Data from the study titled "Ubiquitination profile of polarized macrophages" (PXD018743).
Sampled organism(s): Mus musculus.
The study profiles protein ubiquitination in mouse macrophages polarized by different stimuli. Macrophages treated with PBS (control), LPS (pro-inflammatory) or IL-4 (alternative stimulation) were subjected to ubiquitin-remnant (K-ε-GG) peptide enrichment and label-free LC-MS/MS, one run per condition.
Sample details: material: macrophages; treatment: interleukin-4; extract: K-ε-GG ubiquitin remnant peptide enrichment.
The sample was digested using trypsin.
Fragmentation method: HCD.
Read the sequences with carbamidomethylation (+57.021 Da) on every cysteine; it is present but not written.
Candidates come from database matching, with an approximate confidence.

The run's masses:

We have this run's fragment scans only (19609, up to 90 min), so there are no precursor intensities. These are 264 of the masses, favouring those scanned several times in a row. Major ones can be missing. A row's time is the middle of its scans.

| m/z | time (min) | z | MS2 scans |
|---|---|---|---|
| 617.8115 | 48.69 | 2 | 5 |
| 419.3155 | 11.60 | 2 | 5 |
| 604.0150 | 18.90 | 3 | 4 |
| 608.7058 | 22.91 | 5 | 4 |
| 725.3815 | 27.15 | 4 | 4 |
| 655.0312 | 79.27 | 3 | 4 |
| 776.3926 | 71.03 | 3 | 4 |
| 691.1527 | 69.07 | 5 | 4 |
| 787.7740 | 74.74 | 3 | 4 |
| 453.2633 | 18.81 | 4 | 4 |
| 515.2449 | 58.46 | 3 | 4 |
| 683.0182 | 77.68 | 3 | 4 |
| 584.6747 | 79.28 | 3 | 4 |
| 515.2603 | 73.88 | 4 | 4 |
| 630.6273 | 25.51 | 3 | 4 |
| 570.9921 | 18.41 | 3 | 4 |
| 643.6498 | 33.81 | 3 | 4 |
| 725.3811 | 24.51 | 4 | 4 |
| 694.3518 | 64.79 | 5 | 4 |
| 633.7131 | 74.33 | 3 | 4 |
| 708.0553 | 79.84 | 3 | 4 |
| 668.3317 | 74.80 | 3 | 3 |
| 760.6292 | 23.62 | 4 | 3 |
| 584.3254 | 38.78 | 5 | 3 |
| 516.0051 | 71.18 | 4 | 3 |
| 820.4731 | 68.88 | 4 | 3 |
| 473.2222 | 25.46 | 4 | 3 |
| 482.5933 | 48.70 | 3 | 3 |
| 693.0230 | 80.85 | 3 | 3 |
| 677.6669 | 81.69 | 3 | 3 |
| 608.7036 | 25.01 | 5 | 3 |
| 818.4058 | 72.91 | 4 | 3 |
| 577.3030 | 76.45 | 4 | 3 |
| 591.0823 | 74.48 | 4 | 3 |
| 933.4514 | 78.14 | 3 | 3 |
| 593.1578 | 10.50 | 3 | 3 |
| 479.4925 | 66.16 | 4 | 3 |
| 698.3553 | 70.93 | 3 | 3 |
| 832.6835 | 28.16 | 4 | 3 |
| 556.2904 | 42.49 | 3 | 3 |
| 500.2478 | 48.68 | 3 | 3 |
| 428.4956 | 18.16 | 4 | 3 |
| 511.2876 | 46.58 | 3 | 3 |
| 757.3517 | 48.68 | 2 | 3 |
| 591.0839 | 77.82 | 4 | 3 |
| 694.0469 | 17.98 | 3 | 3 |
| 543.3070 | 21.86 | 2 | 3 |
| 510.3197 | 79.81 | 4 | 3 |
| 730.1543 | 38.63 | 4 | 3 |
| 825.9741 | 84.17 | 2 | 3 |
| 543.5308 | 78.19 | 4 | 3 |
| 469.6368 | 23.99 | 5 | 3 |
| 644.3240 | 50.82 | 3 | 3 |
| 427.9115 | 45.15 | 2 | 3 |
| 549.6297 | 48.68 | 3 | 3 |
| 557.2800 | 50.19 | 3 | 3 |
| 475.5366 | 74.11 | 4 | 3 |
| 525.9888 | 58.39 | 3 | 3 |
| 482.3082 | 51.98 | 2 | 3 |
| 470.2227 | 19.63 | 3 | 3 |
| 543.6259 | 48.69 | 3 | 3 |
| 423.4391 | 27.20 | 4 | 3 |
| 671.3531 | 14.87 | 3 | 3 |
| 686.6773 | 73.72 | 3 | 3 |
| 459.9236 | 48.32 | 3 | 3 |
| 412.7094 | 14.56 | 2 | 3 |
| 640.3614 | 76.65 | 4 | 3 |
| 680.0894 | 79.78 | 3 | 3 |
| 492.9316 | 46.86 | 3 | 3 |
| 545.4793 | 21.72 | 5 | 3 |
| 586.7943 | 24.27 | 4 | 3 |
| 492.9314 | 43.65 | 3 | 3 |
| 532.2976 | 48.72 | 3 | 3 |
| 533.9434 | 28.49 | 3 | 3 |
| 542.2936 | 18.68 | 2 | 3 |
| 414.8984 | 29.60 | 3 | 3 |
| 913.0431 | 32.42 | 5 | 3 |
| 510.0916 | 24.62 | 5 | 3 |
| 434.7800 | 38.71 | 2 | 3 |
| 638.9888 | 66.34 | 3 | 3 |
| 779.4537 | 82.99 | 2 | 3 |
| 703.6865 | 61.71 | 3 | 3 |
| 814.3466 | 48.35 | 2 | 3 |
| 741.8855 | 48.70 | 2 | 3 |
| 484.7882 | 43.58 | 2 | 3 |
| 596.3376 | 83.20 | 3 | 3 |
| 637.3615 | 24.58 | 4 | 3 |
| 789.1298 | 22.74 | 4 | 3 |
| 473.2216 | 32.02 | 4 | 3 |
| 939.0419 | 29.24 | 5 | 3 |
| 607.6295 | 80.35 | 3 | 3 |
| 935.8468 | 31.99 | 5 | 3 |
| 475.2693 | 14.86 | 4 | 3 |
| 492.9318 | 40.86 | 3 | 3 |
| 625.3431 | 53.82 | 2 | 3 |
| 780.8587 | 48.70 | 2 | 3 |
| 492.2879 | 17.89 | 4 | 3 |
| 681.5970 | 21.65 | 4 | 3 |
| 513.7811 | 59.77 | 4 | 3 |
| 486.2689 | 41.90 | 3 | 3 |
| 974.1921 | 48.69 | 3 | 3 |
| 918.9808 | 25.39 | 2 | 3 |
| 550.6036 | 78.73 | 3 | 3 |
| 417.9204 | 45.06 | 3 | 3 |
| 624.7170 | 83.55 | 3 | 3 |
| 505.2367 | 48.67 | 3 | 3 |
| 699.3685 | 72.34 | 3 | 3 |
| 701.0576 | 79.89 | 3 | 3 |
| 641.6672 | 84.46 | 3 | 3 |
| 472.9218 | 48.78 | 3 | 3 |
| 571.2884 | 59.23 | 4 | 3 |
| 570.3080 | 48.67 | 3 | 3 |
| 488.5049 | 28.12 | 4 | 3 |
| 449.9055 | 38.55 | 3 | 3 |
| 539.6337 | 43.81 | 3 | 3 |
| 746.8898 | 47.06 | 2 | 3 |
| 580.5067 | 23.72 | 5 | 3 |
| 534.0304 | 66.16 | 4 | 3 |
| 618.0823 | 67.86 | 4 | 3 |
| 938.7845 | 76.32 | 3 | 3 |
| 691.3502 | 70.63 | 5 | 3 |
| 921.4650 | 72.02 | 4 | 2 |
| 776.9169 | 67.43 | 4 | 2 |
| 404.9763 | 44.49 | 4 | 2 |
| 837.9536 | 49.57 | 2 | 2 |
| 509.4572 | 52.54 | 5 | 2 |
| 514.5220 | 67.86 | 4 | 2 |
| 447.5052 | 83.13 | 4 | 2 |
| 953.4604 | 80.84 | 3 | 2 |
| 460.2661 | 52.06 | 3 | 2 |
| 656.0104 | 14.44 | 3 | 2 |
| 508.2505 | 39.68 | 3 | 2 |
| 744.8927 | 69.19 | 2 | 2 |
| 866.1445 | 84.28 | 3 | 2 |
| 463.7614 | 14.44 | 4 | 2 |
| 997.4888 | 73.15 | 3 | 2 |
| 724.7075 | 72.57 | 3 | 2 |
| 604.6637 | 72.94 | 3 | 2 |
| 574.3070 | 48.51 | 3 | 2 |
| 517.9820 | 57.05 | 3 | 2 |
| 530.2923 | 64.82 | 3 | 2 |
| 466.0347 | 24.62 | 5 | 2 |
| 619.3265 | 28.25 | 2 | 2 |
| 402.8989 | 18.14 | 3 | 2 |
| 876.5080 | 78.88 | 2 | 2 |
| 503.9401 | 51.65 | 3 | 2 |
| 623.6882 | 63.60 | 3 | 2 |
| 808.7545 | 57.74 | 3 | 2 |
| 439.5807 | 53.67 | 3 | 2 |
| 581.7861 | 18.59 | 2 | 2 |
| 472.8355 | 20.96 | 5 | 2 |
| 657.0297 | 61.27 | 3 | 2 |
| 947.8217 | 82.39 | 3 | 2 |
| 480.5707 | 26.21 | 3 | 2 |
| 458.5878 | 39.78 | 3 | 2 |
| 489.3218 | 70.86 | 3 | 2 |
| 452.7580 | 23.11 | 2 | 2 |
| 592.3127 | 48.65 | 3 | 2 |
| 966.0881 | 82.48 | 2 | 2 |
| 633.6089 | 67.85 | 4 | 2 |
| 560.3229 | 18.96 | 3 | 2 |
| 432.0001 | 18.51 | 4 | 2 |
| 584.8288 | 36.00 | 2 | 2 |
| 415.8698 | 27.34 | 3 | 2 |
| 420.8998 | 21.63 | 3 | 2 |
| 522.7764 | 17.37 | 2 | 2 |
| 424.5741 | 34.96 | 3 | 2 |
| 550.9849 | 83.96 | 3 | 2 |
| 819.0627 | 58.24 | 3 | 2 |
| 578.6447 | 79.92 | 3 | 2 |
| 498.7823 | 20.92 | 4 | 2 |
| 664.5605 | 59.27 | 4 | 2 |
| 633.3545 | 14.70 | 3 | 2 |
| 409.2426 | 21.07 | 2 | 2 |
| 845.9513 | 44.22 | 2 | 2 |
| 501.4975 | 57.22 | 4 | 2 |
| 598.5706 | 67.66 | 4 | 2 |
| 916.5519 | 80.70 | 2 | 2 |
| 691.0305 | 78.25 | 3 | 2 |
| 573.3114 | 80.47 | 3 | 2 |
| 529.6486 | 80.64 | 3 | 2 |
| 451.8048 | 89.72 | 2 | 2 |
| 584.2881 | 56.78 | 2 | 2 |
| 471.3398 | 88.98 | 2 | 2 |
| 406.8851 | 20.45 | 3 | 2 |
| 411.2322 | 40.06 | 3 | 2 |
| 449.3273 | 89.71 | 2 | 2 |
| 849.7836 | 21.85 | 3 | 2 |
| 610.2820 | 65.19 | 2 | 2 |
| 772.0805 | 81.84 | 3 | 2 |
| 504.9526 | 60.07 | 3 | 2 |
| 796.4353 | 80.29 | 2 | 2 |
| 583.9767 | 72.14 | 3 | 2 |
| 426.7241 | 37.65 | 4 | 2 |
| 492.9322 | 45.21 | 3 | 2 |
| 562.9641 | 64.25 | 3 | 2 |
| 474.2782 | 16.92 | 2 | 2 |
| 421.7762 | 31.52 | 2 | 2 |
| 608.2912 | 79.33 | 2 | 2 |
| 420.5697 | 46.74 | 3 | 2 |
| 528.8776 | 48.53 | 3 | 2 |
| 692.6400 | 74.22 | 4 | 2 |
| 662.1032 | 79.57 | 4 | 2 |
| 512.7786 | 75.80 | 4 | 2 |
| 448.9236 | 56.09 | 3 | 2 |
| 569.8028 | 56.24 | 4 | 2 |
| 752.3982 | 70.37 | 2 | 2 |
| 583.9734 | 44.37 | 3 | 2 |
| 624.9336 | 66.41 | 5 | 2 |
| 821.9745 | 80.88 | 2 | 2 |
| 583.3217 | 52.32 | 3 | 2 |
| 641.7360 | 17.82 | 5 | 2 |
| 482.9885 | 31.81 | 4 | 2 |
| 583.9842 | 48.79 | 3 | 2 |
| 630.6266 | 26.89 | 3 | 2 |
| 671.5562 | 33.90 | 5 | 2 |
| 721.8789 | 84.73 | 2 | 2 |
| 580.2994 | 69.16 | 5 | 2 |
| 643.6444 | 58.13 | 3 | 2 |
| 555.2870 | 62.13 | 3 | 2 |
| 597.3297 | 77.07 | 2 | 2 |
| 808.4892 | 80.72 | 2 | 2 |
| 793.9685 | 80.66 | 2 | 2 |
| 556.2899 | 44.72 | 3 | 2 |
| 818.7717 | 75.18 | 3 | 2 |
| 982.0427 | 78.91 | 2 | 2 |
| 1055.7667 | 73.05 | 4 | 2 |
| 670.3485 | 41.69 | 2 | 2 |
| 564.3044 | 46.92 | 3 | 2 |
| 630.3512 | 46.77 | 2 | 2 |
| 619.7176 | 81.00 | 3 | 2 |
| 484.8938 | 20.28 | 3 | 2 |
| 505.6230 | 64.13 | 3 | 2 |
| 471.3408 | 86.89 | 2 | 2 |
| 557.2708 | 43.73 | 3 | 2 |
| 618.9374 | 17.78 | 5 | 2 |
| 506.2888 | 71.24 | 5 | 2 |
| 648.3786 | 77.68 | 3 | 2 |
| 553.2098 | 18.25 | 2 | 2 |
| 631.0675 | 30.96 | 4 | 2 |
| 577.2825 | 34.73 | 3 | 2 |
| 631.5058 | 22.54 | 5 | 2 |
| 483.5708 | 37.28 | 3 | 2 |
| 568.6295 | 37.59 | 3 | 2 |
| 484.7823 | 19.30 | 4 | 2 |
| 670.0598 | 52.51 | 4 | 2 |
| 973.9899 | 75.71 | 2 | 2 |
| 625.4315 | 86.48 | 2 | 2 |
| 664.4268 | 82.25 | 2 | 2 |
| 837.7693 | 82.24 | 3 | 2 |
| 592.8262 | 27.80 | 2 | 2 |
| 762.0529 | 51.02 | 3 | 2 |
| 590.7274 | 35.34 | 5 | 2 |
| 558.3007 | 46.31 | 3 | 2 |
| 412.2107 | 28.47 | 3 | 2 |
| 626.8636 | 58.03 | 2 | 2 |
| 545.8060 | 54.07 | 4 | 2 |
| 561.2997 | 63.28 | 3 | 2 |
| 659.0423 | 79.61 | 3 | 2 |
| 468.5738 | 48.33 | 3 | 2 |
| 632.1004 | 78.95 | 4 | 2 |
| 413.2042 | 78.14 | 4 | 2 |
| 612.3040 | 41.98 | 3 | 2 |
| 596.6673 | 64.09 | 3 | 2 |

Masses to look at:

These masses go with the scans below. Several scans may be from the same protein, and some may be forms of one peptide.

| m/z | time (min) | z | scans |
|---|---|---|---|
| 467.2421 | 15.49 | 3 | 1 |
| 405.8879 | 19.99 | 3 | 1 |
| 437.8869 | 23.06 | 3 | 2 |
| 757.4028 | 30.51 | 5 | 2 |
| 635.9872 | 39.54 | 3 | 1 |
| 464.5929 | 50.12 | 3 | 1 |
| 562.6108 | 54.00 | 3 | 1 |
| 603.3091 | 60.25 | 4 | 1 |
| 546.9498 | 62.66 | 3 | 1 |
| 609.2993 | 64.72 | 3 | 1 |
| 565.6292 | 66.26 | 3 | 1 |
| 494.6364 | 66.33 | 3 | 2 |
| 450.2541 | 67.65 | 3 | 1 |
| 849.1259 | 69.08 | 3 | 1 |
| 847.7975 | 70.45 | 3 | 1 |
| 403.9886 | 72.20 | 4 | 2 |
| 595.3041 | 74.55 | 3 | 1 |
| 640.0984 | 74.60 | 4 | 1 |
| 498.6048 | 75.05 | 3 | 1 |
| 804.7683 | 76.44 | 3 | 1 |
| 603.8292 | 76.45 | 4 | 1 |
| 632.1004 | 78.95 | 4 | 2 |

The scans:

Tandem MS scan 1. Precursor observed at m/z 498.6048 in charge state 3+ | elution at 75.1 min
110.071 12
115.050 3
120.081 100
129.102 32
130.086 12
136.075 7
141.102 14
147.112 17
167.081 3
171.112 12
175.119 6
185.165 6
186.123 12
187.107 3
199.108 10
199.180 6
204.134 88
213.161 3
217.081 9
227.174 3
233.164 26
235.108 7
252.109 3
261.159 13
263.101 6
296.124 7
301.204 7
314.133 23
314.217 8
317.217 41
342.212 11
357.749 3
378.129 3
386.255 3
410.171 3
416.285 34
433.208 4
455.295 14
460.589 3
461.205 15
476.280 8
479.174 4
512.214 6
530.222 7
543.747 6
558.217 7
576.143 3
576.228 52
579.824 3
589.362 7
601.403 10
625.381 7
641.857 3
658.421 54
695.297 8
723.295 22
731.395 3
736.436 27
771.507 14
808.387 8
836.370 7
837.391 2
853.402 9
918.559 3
Call: PTDFDFLK(+114.04)VIGK - 99%
Source protein: Serine/threonine-protein kinase Sgk3 (Sgk3, Q9ERE3) (or a close relative)
Matched peaks: 147.112 -> y1 | 204.134 -> y2 | 317.217 -> y3 | 416.285 -> y4 | 658.421 -> y5 | 771.507 -> y6 | 386.255 -> y6 2+ | 199.108 -> b2 | 314.133 -> b3 | 461.205 -> b4 | 576.228 -> b5 | 723.295 -> b6 | 129.102 -> y1-H2O | 130.086 -> y1-NH3 | 186.123 -> y2-H2O | 187.107 -> y2-NH3 | 296.124 -> b3-H2O | 558.217 -> b5-H2O | 171.112 -> a2 | 433.208 -> a4 | 695.297 -> a6 | 185.165 -> int VI-CO | 213.161 -> int VI | 217.081 -> int TD | 233.164 -> int FL-CO | 235.108 -> int DF-CO | 261.159 -> int FL | 263.101 -> int DF | 314.217 -> int K(+114.04)V-CO | 342.212 -> int K(+114.04)V | 378.129 -> int DFD | 410.171 -> int FDF | 455.295 -> int LK(+114.04)V | 479.174 -> int TDFD | 120.081 -> Imm-F

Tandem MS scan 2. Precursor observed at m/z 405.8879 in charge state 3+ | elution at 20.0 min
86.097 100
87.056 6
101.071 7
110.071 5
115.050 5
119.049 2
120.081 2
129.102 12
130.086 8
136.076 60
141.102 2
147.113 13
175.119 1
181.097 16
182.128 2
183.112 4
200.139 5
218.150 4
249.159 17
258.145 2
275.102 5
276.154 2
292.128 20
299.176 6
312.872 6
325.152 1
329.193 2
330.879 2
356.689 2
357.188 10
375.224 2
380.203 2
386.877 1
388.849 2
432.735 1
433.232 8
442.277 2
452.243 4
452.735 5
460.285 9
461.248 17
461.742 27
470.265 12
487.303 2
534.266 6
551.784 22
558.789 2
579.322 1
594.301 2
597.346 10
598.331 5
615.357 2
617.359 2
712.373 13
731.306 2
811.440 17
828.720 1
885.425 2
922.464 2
Call: IYQVDHK(+114.04)AK - 99%
Source protein: Kelch-like protein 25 (Klhl25, Q8R2P1)
Matched peaks: 147.113 -> y1 | 218.150 -> y2 | 460.285 -> y3 | 597.346 -> y4 | 299.176 -> y4 2+ | 712.373 -> y5 | 356.689 -> y5 2+ | 811.440 -> y6 | 551.784 -> y8 2+ | 129.102 -> y1-H2O | 130.086 -> y1-NH3 | 200.139 -> y2-H2O | 442.277 -> y3-H2O | 922.464 -> y7-NH3 | 461.248 -> y7-H2O 2+ | 461.742 -> y7-NH3 2+ | 249.159 -> a2 | 292.128 -> int YQ | 380.203 -> int HK(+114.04) | 594.301 -> int VDHK(+114.04) | 86.097 -> Imm-L/I | 101.071 -> Imm-Q | 110.071 -> Imm-H | 136.076 -> Imm-Y

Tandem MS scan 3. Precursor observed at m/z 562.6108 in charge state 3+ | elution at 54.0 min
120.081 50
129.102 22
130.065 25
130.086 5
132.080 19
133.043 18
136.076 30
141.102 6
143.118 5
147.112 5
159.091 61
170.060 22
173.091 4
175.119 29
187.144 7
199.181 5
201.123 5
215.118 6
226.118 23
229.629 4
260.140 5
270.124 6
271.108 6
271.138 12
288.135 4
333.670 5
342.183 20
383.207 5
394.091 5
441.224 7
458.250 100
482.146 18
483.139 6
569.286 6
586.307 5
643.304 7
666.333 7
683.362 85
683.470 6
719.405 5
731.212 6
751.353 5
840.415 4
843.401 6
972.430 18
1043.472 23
Call: WTIK(+114.04)AECPQPWR - 99%
Source protein: Kelch-like protein 25 (Klhl25, Q8R2P1)
Matched peaks: 175.119 -> y1 | 458.250 -> y3 | 229.629 -> y3 2+ | 586.307 -> y4 | 683.362 -> y5 | 342.183 -> y5 2+ | 843.401 -> y6 | 972.430 -> y7 | 1043.472 -> y8 | 643.304 -> y9 2+ | 288.135 -> b2 | 441.224 -> y3-NH3 | 569.286 -> y4-NH3 | 666.333 -> y5-NH3 | 333.670 -> y5-NH3 2+ | 270.124 -> b2-H2O | 383.207 -> b3-H2O | 260.140 -> a2 | 226.118 -> int PQ | 133.043 -> Imm-C(cam) | 159.091 -> Imm-W

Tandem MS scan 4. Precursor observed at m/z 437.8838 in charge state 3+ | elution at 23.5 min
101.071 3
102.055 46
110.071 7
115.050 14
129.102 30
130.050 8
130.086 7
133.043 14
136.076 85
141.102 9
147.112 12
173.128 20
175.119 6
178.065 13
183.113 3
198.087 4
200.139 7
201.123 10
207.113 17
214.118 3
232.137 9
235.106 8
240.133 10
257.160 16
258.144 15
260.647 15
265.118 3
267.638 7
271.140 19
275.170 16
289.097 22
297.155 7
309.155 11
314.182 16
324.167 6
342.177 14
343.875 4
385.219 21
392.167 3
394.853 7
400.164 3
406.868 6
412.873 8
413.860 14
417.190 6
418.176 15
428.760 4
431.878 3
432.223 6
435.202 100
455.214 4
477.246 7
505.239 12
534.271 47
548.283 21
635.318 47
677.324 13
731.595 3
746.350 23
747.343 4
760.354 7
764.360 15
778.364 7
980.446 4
Call: K(+114.04)EFSASAIGCK - 55%
Source protein: Kelch-like protein 25 (Klhl25, Q8R2P1), if the peptide is right
Matched peaks: 147.112 -> y1 | 477.246 -> y4 | 548.283 -> y5 | 635.318 -> y6 | 677.324 -> b5 | 764.360 -> b6 | 129.102 -> y1-H2O | 130.086 -> y1-NH3 | 309.155 -> y6-H2O 2+ | 746.350 -> b6-H2O | 747.343 -> b6-NH3 | 431.878 -> prec-H2O 3+ | 102.055 -> Imm-E | 133.043 -> Imm-C(cam)

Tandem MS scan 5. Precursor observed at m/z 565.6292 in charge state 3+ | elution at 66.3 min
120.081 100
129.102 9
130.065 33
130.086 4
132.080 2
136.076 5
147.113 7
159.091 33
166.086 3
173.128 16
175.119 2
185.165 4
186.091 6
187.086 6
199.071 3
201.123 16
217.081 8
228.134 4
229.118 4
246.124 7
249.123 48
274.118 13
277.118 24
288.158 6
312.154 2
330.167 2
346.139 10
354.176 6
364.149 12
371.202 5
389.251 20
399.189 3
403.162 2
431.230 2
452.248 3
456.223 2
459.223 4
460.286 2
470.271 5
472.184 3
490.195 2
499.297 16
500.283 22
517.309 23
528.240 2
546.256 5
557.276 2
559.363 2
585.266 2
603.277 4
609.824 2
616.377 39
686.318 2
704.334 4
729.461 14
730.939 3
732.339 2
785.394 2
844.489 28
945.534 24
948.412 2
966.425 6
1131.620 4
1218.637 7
Call: FESLSWTDLVQK(+114.04)K - 99%
Source protein: Serine/threonine-protein kinase Sgk3 (Sgk3, Q9ERE3)
Matched peaks: 147.113 -> y1 | 389.251 -> y2 | 517.309 -> y3 | 616.377 -> y4 | 729.461 -> y5 | 844.489 -> y6 | 945.534 -> y7 | 1131.620 -> y8 | 1218.637 -> y9 | 609.824 -> y9 2+ | 277.118 -> b2 | 364.149 -> b3 | 966.425 -> b8 | 129.102 -> y1-H2O | 130.086 -> y1-NH3 | 499.297 -> y3-H2O | 500.283 -> y3-NH3 | 346.139 -> b3-H2O | 459.223 -> b4-H2O | 546.256 -> b5-H2O | 732.339 -> b6-H2O | 948.412 -> b8-H2O | 249.123 -> a2 | 173.128 -> int SL-CO | 199.071 -> int ES-H2O | 201.123 -> int SL | 217.081 -> int ES | 228.134 -> int VQ | 229.118 -> int DL | 246.124 -> int SW-CO | 274.118 -> int SW | 312.154 -> int ESL-H2O | 330.167 -> int ESL | 371.202 -> int QK(+114.04) | 403.162 -> int WTD | 470.271 -> int VQK(+114.04) | 490.195 -> int SWTD | 120.081 -> Imm-F | 159.091 -> Imm-W

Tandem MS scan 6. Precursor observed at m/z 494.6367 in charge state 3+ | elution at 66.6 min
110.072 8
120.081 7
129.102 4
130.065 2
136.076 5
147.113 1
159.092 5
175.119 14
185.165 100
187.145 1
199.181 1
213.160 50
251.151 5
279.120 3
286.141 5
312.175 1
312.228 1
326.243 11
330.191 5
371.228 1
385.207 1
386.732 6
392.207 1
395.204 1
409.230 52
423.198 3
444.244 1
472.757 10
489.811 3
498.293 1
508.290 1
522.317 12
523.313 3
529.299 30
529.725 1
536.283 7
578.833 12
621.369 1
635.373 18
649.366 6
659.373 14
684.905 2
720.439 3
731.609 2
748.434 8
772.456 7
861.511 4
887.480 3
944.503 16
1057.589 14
Call: LVLVLGDLHIPHR - 99%
Source protein: Vacuolar protein sorting-associated protein 29 (Vps29, Q9QZ88)
Matched peaks: 175.119 -> y1 | 312.175 -> y2 | 409.230 -> y3 | 522.317 -> y4 | 659.373 -> y5 | 330.191 -> y5 2+ | 772.456 -> y6 | 386.732 -> y6 2+ | 887.480 -> y7 | 444.244 -> y7 2+ | 944.503 -> y8 | 472.757 -> y8 2+ | 1057.589 -> y9 | 529.299 -> y9 2+ | 578.833 -> y10 2+ | 635.373 -> y11 2+ | 684.905 -> y12 2+ | 213.160 -> b2 | 326.243 -> b3 | 392.207 -> y3-NH3 | 185.165 -> a2 | 251.151 -> int LH | 286.141 -> int LGD | 312.228 -> int VLV | 385.207 -> int VLGD | 423.198 -> int GDLH | 110.072 -> Imm-H

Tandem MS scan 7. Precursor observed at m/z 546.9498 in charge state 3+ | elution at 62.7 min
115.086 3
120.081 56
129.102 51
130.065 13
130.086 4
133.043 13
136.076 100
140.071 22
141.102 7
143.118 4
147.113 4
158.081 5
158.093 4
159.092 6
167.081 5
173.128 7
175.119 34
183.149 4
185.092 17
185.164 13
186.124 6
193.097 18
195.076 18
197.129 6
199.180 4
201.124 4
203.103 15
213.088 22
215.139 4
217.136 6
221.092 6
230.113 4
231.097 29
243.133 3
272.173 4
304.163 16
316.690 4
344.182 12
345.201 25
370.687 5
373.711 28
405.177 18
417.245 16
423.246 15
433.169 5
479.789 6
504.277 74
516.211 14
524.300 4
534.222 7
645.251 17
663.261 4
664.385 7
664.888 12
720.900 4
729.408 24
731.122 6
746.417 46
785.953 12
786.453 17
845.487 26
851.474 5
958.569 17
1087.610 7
Call: ETGYTELVK(+114.04)SLER - 99%
Source protein: Aspartyl/asparaginyl beta-hydroxylase (Asph, Q8BSY0)
Matched peaks: 175.119 -> y1 | 304.163 -> y2 | 417.245 -> y3 | 504.277 -> y4 | 746.417 -> y5 | 373.711 -> y5 2+ | 845.487 -> y6 | 423.246 -> y6 2+ | 958.569 -> y7 | 479.789 -> y7 2+ | 1087.610 -> y8 | 231.097 -> b2 | 158.093 -> y1-NH3 | 213.088 -> b2-H2O | 433.169 -> b4-H2O | 534.222 -> b5-H2O | 663.261 -> b6-H2O | 203.103 -> a2 | 173.128 -> int SL-CO | 193.097 -> int GY-CO | 201.124 -> int SL | 215.139 -> int EL-CO | 221.092 -> int GY | 243.133 -> int EL | 344.182 -> int TEL | 136.076 -> Imm-Y

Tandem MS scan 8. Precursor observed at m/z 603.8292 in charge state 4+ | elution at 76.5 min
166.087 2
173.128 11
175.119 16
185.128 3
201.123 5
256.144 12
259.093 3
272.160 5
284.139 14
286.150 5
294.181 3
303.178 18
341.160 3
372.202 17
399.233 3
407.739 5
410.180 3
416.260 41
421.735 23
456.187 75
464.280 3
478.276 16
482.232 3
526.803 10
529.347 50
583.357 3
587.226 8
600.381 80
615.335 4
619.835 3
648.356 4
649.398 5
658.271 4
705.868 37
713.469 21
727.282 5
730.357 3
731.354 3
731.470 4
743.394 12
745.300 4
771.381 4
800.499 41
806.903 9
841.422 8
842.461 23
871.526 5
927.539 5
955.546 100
Call: GLIHGHQVIPWGDMASLALLQR - 99%
Source protein: Vacuolar protein sorting-associated protein 29 (Vps29, Q9QZ88)
Matched peaks: 175.119 -> y1 | 303.178 -> y2 | 416.260 -> y3 | 529.347 -> y4 | 600.381 -> y5 | 713.469 -> y6 | 800.499 -> y7 | 871.526 -> y8 | 478.276 -> b5 | 615.335 -> b6 | 743.394 -> b7 | 372.202 -> b7 2+ | 842.461 -> b8 | 421.735 -> b8 2+ | 955.546 -> b9 | 526.803 -> b10 2+ | 648.356 -> b12 2+ | 705.868 -> b13 2+ | 771.381 -> b14 2+ | 806.903 -> b15 2+ | 286.150 -> y2-NH3 | 399.233 -> y3-NH3 | 583.357 -> y5-NH3 | 841.422 -> b16-H2O 2+ | 173.128 -> int SL-CO | 185.128 -> int LA | 201.123 -> int SL | 256.144 -> int PW-CO | 272.160 -> int ASL | 284.139 -> int PW | 341.160 -> int PWG | 456.187 -> int PWGD | 587.226 -> int PWGDM

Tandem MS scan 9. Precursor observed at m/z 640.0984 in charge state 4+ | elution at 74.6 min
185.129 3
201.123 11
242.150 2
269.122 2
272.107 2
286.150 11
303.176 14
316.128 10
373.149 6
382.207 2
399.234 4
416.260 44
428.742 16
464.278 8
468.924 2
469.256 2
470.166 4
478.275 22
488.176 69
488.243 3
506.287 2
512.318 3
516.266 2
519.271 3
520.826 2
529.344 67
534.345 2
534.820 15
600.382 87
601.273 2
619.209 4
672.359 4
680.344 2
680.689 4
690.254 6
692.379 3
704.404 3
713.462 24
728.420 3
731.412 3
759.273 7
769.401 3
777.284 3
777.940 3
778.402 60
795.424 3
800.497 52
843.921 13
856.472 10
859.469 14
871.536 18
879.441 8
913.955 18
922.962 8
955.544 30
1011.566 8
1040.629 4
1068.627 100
Compared with scan 8, this peptide measures about 145.08 Da heavier. Shared peaks include scan 8's y2, y3, y4, y5, y6, y7 and y8. Moved by the same mass, divided by the ion's charge: that scan's b13 2+ to 778.402 (b14 2+ here), b14 2+ to 843.921 (b15 2+ here), b15 2+ to 879.441 (b16 2+ here).
Call: IGLIHGHQVIPW(+31.99)GDMASLALLQR - 85%
Source protein: Vacuolar protein sorting-associated protein 29 (Vps29, Q9QZ88)
Matched peaks: 303.176 -> y2 | 416.260 -> y3 | 529.344 -> y4 | 600.382 -> y5 | 713.462 -> y6 | 800.497 -> y7 | 871.536 -> y8 | 728.420 -> b7 | 856.472 -> b8 | 428.742 -> b8 2+ | 955.544 -> b9 | 478.275 -> b9 2+ | 1068.627 -> b10 | 534.820 -> b10 2+ | 692.379 -> b12 2+ | 778.402 -> b14 2+ | 519.271 -> b14 3+ | 843.921 -> b15 2+ | 879.441 -> b16 2+ | 922.962 -> b17 2+ | 286.150 -> y2-NH3 | 399.234 -> y3-NH3 | 512.318 -> y4-NH3 | 769.401 -> b14-H2O 2+ | 913.955 -> b17-H2O 2+ | 1040.629 -> a10 | 185.129 -> int LA | 201.123 -> int SL | 242.150 -> int LQ | 316.128 -> int PW(+31.99) | 373.149 -> int PW(+31.99)G | 488.176 -> int PW(+31.99)GD | 690.254 -> int PW(+31.99)GDMA

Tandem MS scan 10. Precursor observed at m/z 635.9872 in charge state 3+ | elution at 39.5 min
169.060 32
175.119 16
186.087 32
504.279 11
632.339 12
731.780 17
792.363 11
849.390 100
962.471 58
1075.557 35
Call: GQTSNTK(+114.04)LLGCQSIER - 99%
Source protein: Protein ELYS (Ahctf1, Q8CJF7)
Matched peaks: 175.119 -> y1 | 504.279 -> y4 | 632.339 -> y5 | 792.363 -> y6 | 849.390 -> y7 | 962.471 -> y8 | 1075.557 -> y9 | 186.087 -> b2 | 169.060 -> b2-NH3

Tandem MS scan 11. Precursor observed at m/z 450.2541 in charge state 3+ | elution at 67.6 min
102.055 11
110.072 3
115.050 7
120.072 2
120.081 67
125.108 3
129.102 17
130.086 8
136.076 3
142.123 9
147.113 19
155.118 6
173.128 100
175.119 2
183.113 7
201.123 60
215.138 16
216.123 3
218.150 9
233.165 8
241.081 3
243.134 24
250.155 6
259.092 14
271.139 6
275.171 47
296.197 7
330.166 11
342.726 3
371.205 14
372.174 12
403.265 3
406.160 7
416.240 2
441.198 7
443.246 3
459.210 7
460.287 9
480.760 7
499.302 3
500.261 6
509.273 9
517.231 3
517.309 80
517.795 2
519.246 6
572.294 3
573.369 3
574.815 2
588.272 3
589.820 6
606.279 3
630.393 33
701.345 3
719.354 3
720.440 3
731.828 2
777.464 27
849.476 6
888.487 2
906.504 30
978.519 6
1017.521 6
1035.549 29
Call: LSLEEFIK(+114.04)GAK - 99%
Source protein: Hippocalcin-like protein 1 (Hpcal1, P62748)
Matched peaks: 147.113 -> y1 | 218.150 -> y2 | 275.171 -> y3 | 517.309 -> y4 | 630.393 -> y5 | 777.464 -> y6 | 906.504 -> y7 | 1035.549 -> y8 | 574.815 -> y9 2+ | 201.123 -> b2 | 443.246 -> b4 | 572.294 -> b5 | 719.354 -> b6 | 129.102 -> y1-H2O | 130.086 -> y1-NH3 | 499.302 -> y4-H2O | 888.487 -> y7-H2O | 509.273 -> y8-H2O 2+ | 183.113 -> b2-H2O | 296.197 -> b3-H2O | 701.345 -> b6-H2O | 173.128 -> a2 | 215.138 -> int LE-CO | 241.081 -> int EE-H2O | 243.134 -> int LE | 259.092 -> int EE | 330.166 -> int SLE | 371.205 -> int K(+114.04)GA | 372.174 -> int LEE | 406.160 -> int EEF | 459.210 -> int SLEE | 519.246 -> int LEEF | 102.055 -> Imm-E | 120.081 -> Imm-F

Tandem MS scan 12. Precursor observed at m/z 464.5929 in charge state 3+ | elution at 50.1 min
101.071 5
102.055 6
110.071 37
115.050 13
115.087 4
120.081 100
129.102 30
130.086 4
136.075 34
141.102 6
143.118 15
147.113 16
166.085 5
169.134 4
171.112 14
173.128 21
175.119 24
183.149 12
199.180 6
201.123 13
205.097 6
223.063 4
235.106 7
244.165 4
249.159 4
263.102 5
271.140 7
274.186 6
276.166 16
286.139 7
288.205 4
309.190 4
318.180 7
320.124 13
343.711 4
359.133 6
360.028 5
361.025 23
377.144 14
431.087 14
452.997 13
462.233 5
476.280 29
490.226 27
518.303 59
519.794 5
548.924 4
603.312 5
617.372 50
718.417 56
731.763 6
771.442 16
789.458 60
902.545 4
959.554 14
Call: IGDFGLATVK(+114.04)TR - 99%
Source protein: Serine/threonine-protein kinase A-Raf (Araf, P04627)
Matched peaks: 175.119 -> y1 | 276.166 -> y2 | 518.303 -> y3 | 617.372 -> y4 | 309.190 -> y4 2+ | 718.417 -> y5 | 789.458 -> y6 | 902.545 -> y7 | 959.554 -> y8 | 171.112 -> b2 | 286.139 -> b3 | 490.226 -> b5 | 603.312 -> b6 | 771.442 -> y6-H2O | 143.118 -> a2 | 462.233 -> a5 | 173.128 -> int TV-CO | 201.123 -> int TV | 205.097 -> int FG | 235.106 -> int DF-CO | 263.102 -> int DF | 318.180 -> int FGL | 320.124 -> int GDF | 377.144 -> int GDFG | 120.081 -> Imm-F

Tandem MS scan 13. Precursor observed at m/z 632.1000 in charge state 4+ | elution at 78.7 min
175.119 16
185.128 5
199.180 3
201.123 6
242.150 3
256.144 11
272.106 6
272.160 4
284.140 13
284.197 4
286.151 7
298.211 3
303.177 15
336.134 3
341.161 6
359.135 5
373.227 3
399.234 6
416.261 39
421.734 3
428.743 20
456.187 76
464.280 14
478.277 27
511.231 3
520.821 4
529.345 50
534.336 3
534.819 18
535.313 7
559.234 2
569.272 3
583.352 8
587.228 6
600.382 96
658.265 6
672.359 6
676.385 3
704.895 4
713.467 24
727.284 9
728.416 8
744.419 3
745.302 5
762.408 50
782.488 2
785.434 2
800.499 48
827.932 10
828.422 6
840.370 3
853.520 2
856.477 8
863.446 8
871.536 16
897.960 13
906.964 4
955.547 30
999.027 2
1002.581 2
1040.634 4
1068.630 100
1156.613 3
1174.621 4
Relative to scan 9, this peptide measures about 31.99 Da lighter. Recurring here: scan 9's b10 2+, y2, y3, y4, y5, y6, y7 and y8. Shifted by that mass, divided by the ion's charge: scan 9's b12 2+ to 676.385, b14 2+ to 762.408, b15 2+ to 827.932, b16 2+ to 863.446, b17 2+ to 906.964.
Call: IGLIHGHQVIPWGDMASLALLQR - 99%
Source protein: Vacuolar protein sorting-associated protein 29 (Vps29, Q9QZ88)
Matched peaks: 175.119 -> y1 | 303.177 -> y2 | 416.261 -> y3 | 529.345 -> y4 | 600.382 -> y5 | 713.467 -> y6 | 800.499 -> y7 | 871.536 -> y8 | 1002.581 -> y9 | 1174.621 -> y11 | 284.197 -> b3 | 534.336 -> b5 | 728.416 -> b7 | 856.477 -> b8 | 428.743 -> b8 2+ | 955.547 -> b9 | 478.277 -> b9 2+ | 1068.630 -> b10 | 534.819 -> b10 2+ | 676.385 -> b12 2+ | 704.895 -> b13 2+ | 762.408 -> b14 2+ | 827.932 -> b15 2+ | 863.446 -> b16 2+ | 906.964 -> b17 2+ | 999.027 -> b19 2+ | 286.151 -> y2-NH3 | 399.234 -> y3-NH3 | 782.488 -> y7-H2O | 853.520 -> y8-H2O | 1156.613 -> y11-H2O | 897.960 -> b17-H2O 2+ | 1040.634 -> a10 | 185.128 -> int LA | 201.123 -> int SL | 242.150 -> int LQ | 256.144 -> int PW-CO | 272.160 -> int ASL | 284.140 -> int PW | 298.211 -> int LAL | 341.161 -> int PWG | 359.135 -> int WGD | 456.187 -> int PWGD | 587.228 -> int PWGDM | 658.265 -> int PWGDMA

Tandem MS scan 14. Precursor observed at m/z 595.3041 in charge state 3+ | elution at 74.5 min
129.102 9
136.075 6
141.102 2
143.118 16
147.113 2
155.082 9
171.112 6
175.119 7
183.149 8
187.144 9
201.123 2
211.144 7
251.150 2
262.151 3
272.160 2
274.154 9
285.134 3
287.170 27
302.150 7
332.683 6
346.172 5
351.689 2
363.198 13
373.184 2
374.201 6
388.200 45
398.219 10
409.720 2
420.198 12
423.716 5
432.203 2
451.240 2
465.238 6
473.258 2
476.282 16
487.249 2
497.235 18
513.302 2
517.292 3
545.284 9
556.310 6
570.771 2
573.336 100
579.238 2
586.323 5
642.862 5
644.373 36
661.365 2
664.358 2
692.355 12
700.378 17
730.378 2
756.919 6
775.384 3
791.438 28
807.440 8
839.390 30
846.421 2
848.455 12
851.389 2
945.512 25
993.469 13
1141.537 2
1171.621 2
Call: unidentified

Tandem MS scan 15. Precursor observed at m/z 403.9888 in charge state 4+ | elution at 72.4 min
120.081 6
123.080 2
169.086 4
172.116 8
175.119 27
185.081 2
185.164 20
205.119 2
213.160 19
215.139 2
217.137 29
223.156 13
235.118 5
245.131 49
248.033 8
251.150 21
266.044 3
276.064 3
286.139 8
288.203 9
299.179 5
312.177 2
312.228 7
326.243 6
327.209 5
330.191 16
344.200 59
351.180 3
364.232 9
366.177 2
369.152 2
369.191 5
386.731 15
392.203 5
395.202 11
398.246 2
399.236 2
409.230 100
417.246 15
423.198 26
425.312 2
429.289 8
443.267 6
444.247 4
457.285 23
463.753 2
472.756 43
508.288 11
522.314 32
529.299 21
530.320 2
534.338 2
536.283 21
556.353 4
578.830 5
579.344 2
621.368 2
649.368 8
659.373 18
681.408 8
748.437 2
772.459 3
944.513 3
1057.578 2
Relative to scan 6, this peptide measures about 131.04 Da heavier. The peaks in common include that scan's y5 2+, y6, y6 2+, y7 2+, y8, y8 2+, y9 2+ and y10 2+. Moved by the same mass: that scan's b2 to 344.200 (b3 here), b3 to 457.285 (b4 here).
Call: MLVLVLGDLHIPHR - 99%
Source protein: Vacuolar protein sorting-associated protein 29 (Vps29, Q9QZ88)
Matched peaks: 175.119 -> y1 | 312.177 -> y2 | 409.230 -> y3 | 205.119 -> y3 2+ | 522.314 -> y4 | 659.373 -> y5 | 330.191 -> y5 2+ | 772.459 -> y6 | 386.731 -> y6 2+ | 444.247 -> y7 2+ | 944.513 -> y8 | 472.756 -> y8 2+ | 529.299 -> y9 2+ | 578.830 -> y10 2+ | 245.131 -> b2 | 344.200 -> b3 | 457.285 -> b4 | 556.353 -> b5 | 392.203 -> y3-NH3 | 463.753 -> y8-H2O 2+ | 217.137 -> a2 | 429.289 -> a4 | 185.164 -> int LV-CO | 213.160 -> int LV | 223.156 -> int LH-CO | 235.118 -> int PH | 251.150 -> int LH | 286.139 -> int LGD | 312.228 -> int VLV | 326.243 -> int LVL | 364.232 -> int LHI | 366.177 -> int DLH | 423.198 -> int GDLH | 425.312 -> int LVLV

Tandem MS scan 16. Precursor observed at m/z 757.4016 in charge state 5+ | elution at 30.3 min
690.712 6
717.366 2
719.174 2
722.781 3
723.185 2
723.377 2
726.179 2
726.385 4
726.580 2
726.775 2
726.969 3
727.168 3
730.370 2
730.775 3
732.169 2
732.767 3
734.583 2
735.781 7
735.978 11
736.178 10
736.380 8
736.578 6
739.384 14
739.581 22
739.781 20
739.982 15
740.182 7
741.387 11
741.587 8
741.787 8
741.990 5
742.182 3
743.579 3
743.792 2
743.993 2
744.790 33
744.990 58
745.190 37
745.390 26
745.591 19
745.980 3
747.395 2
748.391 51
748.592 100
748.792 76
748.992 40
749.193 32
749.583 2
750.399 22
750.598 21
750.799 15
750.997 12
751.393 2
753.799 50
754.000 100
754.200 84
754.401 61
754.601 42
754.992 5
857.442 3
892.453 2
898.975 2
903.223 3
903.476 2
Call: none found

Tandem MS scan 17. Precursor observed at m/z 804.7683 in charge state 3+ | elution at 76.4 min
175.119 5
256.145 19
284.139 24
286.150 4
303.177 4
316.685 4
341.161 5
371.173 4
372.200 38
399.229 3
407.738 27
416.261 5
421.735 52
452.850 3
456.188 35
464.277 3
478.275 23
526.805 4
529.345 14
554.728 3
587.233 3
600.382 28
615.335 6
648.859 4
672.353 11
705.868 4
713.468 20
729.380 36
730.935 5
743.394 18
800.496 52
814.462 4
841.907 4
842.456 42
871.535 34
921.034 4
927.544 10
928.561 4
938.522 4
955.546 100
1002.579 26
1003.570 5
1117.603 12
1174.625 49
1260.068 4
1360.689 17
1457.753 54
Same neutral mass as scan 8, at another charge and at about the same time. Shared peaks include scan 8's y1, y2, y3, y4, y5, y6, y7 and y8.
Call: GLIHGHQVIPWGDMASLALLQR - 99%
Source protein: Vacuolar protein sorting-associated protein 29 (Vps29, Q9QZ88)
Matched peaks: 175.119 -> y1 | 303.177 -> y2 | 416.261 -> y3 | 529.345 -> y4 | 600.382 -> y5 | 713.468 -> y6 | 800.496 -> y7 | 871.535 -> y8 | 1002.579 -> y9 | 1117.603 -> y10 | 1174.625 -> y11 | 1457.753 -> y13 | 729.380 -> y13 2+ | 478.275 -> b5 | 615.335 -> b6 | 743.394 -> b7 | 372.200 -> b7 2+ | 842.456 -> b8 | 421.735 -> b8 2+ | 955.546 -> b9 | 526.805 -> b10 2+ | 705.868 -> b13 2+ | 286.150 -> y2-NH3 | 938.522 -> b9-NH3 | 841.907 -> b16-NH3 2+ | 814.462 -> a8 | 256.145 -> int PW-CO | 284.139 -> int PW | 341.161 -> int PWG | 456.188 -> int PWGD

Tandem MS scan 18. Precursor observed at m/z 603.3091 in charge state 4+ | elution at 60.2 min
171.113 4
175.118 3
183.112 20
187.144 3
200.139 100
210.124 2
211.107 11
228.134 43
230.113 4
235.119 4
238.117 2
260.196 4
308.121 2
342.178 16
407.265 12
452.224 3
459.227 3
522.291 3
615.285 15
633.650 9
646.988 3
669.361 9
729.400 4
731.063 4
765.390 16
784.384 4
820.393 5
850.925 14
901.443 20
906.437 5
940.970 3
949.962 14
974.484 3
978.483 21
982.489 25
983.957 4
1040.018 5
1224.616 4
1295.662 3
Call: NINLGPTGNPHAK(+114.04)PTDFDFLK - 99%
Source protein: Serine/threonine-protein kinase Sgk3 (Sgk3, Q9ERE3)
Matched peaks: 260.196 -> y2 | 407.265 -> y3 | 522.291 -> y4 | 669.361 -> y5 | 784.384 -> y6 | 982.489 -> y8 | 1224.616 -> y9 | 1295.662 -> y10 | 765.390 -> y12 2+ | 850.925 -> y14 2+ | 901.443 -> y15 2+ | 949.962 -> y16 2+ | 633.650 -> y16 3+ | 228.134 -> b2 | 342.178 -> b3 | 978.483 -> b10 | 940.970 -> y16-H2O 2+ | 210.124 -> b2-H2O | 211.107 -> b2-NH3 | 200.139 -> a2 | 171.113 -> int LG | 235.119 -> int PH

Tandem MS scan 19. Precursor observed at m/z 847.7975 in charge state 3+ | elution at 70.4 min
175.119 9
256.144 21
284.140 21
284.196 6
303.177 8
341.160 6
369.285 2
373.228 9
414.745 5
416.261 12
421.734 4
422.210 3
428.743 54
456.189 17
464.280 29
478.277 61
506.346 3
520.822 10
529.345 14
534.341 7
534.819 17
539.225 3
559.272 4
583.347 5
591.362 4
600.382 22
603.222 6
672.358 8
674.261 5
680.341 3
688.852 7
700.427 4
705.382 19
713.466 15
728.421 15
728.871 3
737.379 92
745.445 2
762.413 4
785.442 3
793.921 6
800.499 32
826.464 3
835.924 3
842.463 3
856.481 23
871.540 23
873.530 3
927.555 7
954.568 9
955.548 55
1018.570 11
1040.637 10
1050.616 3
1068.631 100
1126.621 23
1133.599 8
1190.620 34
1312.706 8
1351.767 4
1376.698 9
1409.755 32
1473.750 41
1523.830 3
Against scan 13, this peptide measures about 16.00 Da heavier. The peaks in common include that scan's y1, y2, y3, y4, y5, y6, y7 and y8. Shifted by that mass, divided by the ion's charge: scan 13's b15 2+ to 835.924, y9 to 1018.570, y11 to 1190.620.
Call: IGLIHGHQVIPWGDM(+15.99)ASLALLQR - 99%
Source protein: Vacuolar protein sorting-associated protein 29 (Vps29, Q9QZ88)
Matched peaks: 175.119 -> y1 | 303.177 -> y2 | 416.261 -> y3 | 529.345 -> y4 | 600.382 -> y5 | 713.466 -> y6 | 800.499 -> y7 | 871.540 -> y8 | 1018.570 -> y9 | 1133.599 -> y10 | 1190.620 -> y11 | 1376.698 -> y12 | 688.852 -> y12 2+ | 1473.750 -> y13 | 737.379 -> y13 2+ | 793.921 -> y14 2+ | 284.196 -> b3 | 534.341 -> b5 | 591.362 -> b6 | 728.421 -> b7 | 856.481 -> b8 | 428.743 -> b8 2+ | 955.548 -> b9 | 478.277 -> b9 2+ | 1068.631 -> b10 | 534.819 -> b10 2+ | 583.347 -> b11 2+ | 1351.767 -> b12 | 762.413 -> b14 2+ | 835.924 -> b15 2+ | 954.568 -> y9-CH4SO | 1126.621 -> y11-CH4SO | 1312.706 -> y12-CH4SO | 680.341 -> y12-NH3 2+ | 1409.755 -> y13-CH4SO | 705.382 -> y13-CH4SO 2+ | 728.871 -> y13-NH3 2+ | 1050.616 -> b10-H2O | 506.346 -> a5 | 700.427 -> a7 | 927.555 -> a9 | 1040.637 -> a10 | 826.464 -> prec-CH4SO 3+ | 256.144 -> int PW-CO | 284.140 -> int PW | 341.160 -> int PWG | 456.189 -> int PWGD | 603.222 -> int PWGDM(+15.99) | 674.261 -> int PWGDM(+15.99)A

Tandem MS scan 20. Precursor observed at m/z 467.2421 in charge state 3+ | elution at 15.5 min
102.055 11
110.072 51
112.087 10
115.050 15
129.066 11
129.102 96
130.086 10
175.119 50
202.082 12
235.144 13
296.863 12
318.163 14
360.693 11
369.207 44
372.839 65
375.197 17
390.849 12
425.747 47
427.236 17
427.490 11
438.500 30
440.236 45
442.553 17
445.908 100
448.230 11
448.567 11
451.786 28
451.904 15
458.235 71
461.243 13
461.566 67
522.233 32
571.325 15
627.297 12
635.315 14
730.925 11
Call: KEQK(+114.04)HIM(+15.99)AER - 65%
Source protein: Serine/threonine-protein kinase Sgk3 (Sgk3, Q9ERE3), if the peptide is right
Matched peaks: 175.119 -> y1 | 375.197 -> y3 | 522.233 -> y4 | 635.315 -> y5 | 318.163 -> y5 2+ | 458.235 -> y4-CH4SO | 445.908 -> prec-CH4SO 3+ | 461.566 -> prec-NH3 3+ | 102.055 -> Imm-E | 110.072 -> Imm-H | 112.087 -> Imm-R-NH3

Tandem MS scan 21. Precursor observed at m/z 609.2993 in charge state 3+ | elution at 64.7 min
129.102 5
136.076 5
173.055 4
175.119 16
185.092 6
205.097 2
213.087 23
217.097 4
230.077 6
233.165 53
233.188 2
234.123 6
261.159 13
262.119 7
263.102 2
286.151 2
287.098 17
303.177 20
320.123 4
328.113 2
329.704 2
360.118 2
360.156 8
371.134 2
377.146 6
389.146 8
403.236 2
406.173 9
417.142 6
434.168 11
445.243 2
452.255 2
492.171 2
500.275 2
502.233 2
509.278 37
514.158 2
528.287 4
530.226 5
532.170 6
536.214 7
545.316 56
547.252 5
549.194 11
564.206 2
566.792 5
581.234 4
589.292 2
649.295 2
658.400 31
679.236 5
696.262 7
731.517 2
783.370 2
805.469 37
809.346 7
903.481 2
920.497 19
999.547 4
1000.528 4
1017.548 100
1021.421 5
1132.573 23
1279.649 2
Call: IFGDNFDPDFIK(+114.04)QR - 99%
Source protein: Serine/threonine-protein kinase Sgk3 (Sgk3, Q9ERE3)
Matched peaks: 175.119 -> y1 | 303.177 -> y2 | 545.316 -> y3 | 658.400 -> y4 | 329.704 -> y4 2+ | 805.469 -> y5 | 403.236 -> y5 2+ | 920.497 -> y6 | 1017.548 -> y7 | 509.278 -> y7 2+ | 1132.573 -> y8 | 566.792 -> y8 2+ | 1279.649 -> y9 | 783.370 -> y12 2+ | 261.159 -> b2 | 547.252 -> b5 | 809.346 -> b7 | 1021.421 -> b9 | 286.151 -> y2-NH3 | 528.287 -> y3-NH3 | 999.547 -> y7-H2O | 1000.528 -> y7-NH3 | 500.275 -> y7-H2O 2+ | 530.226 -> b5-NH3 | 233.165 -> a2 | 173.055 -> int GD | 185.092 -> int DP-CO | 205.097 -> int FG | 213.087 -> int DP | 230.077 -> int DN | 234.123 -> int NF-CO | 262.119 -> int NF | 263.102 -> int FD | 287.098 -> int GDN | 320.123 -> int FGD | 328.113 -> int DPD | 360.156 -> int FDP | 377.146 -> int DNF | 434.168 -> int FGDN | 492.171 -> int DNFD

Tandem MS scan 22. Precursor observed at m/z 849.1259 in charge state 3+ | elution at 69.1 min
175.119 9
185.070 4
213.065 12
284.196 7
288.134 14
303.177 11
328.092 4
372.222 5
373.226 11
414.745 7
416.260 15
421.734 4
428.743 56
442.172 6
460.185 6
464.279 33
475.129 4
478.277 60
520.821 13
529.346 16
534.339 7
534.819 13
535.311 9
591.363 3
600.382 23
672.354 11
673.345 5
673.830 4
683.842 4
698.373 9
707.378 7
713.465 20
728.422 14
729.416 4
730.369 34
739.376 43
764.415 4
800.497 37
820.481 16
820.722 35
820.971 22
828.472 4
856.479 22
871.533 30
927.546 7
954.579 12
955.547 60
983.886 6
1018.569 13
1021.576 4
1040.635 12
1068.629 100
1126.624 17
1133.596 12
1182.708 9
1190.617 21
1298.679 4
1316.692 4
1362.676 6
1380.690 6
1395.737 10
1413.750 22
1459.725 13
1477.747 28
Compared with scan 19, this peptide measures about 3.99 Da heavier. The peaks in common include scan 19's y4, y5, y6, y7, y8, y9, y10 and y11. Moved by the same mass, divided by the ion's charge: that scan's y12 to 1380.690, y13 to 1477.747, y13 2+ to 739.376.
Call: IGLIHGHQVIPW(+3.99)GDM(+15.99)ASLALLQR - 90%
Source protein: Vacuolar protein sorting-associated protein 29 (Vps29, Q9QZ88)
Matched peaks: 175.119 -> y1 | 303.177 -> y2 | 416.260 -> y3 | 529.346 -> y4 | 600.382 -> y5 | 713.465 -> y6 | 800.497 -> y7 | 871.533 -> y8 | 1018.569 -> y9 | 1133.596 -> y10 | 1190.617 -> y11 | 1380.690 -> y12 | 1477.747 -> y13 | 739.376 -> y13 2+ | 284.196 -> b3 | 534.339 -> b5 | 591.363 -> b6 | 728.422 -> b7 | 856.479 -> b8 | 428.743 -> b8 2+ | 955.547 -> b9 | 478.277 -> b9 2+ | 1068.629 -> b10 | 534.819 -> b10 2+ | 1126.624 -> y11-CH4SO | 1316.692 -> y12-CH4SO | 1362.676 -> y12-H2O | 1413.750 -> y13-CH4SO | 1459.725 -> y13-H2O | 707.378 -> y13-CH4SO 2+ | 730.369 -> y13-H2O 2+ | 698.373 -> b13-NH3 2+ | 927.546 -> a9 | 1040.635 -> a10 | 288.134 -> int PW(+3.99) | 460.185 -> int PW(+3.99)GD

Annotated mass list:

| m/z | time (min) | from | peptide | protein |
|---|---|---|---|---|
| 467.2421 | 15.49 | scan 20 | KEQK(+114.04)HIM(+15.99)AER (uncertain) | Sgk3, if the peptide is right |
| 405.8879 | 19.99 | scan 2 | IYQVDHK(+114.04)AK | Klhl25 |
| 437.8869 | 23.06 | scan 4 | K(+114.04)EFSASAIGCK (uncertain) | Klhl25, if the peptide is right |
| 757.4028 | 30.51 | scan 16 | no label | - |
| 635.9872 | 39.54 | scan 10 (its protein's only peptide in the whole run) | GQTSNTK(+114.04)LLGCQSIER | Ahctf1 (rests on one peptide) |
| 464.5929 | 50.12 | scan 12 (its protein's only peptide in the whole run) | IGDFGLATVK(+114.04)TR | Araf (rests on one peptide) |
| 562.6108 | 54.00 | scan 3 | WTIK(+114.04)AECPQPWR | Klhl25 |
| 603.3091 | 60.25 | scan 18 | NINLGPTGNPHAK(+114.04)PTDFDFLK | Sgk3 |
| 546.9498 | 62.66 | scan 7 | ETGYTELVK(+114.04)SLER | Asph |
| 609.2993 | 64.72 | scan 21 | IFGDNFDPDFIK(+114.04)QR | Sgk3 |
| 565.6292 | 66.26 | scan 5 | FESLSWTDLVQK(+114.04)K | Sgk3 |
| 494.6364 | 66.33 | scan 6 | LVLVLGDLHIPHR | Vps29 |
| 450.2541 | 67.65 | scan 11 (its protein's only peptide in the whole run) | LSLEEFIK(+114.04)GAK | Hpcal1 (rests on one peptide) |
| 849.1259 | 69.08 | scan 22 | IGLIHGHQVIPW(+3.99)GDM(+15.99)ASLALLQR | Vps29 |
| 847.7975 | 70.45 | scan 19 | IGLIHGHQVIPWGDM(+15.99)ASLALLQR | Vps29 |
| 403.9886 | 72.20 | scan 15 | MLVLVLGDLHIPHR | Vps29 |
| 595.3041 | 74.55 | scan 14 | no label | - |
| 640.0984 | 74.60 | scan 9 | IGLIHGHQVIPW(+31.99)GDMASLALLQR | Vps29 |
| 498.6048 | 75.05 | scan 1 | PTDFDFLK(+114.04)VIGK | Sgk3 (or a close relative) |
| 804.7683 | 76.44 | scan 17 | GLIHGHQVIPWGDMASLALLQR | Vps29 |
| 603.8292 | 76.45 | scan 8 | GLIHGHQVIPWGDMASLALLQR | Vps29 |
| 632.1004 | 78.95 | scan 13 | IGLIHGHQVIPWGDMASLALLQR | Vps29 |

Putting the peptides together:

- Scans 1, 5, 18 and 21: 4 peptides of Serine/threonine-protein kinase Sgk3 (Sgk3, Q9ERE3). These scans cover residues 77-90, 146-170 and 419-431 of its 496 residues. 1 of the peptides could also come from a close relative. Scan 20 may belong here too.
- Scans 2 and 3: 2 peptides of Kelch-like protein 25 (Klhl25, Q8R2P1). These scans cover residues 310-318 and 472-483 of its 589 residues. Scan 4 may belong here too.
- Scans 6, 8, 9, 13, 15, 17, 19 and 22: 4 peptides of Vacuolar protein sorting-associated protein 29 (Vps29, Q9QZ88). These scans cover residues 1-14 and 82-104 of its 182 residues.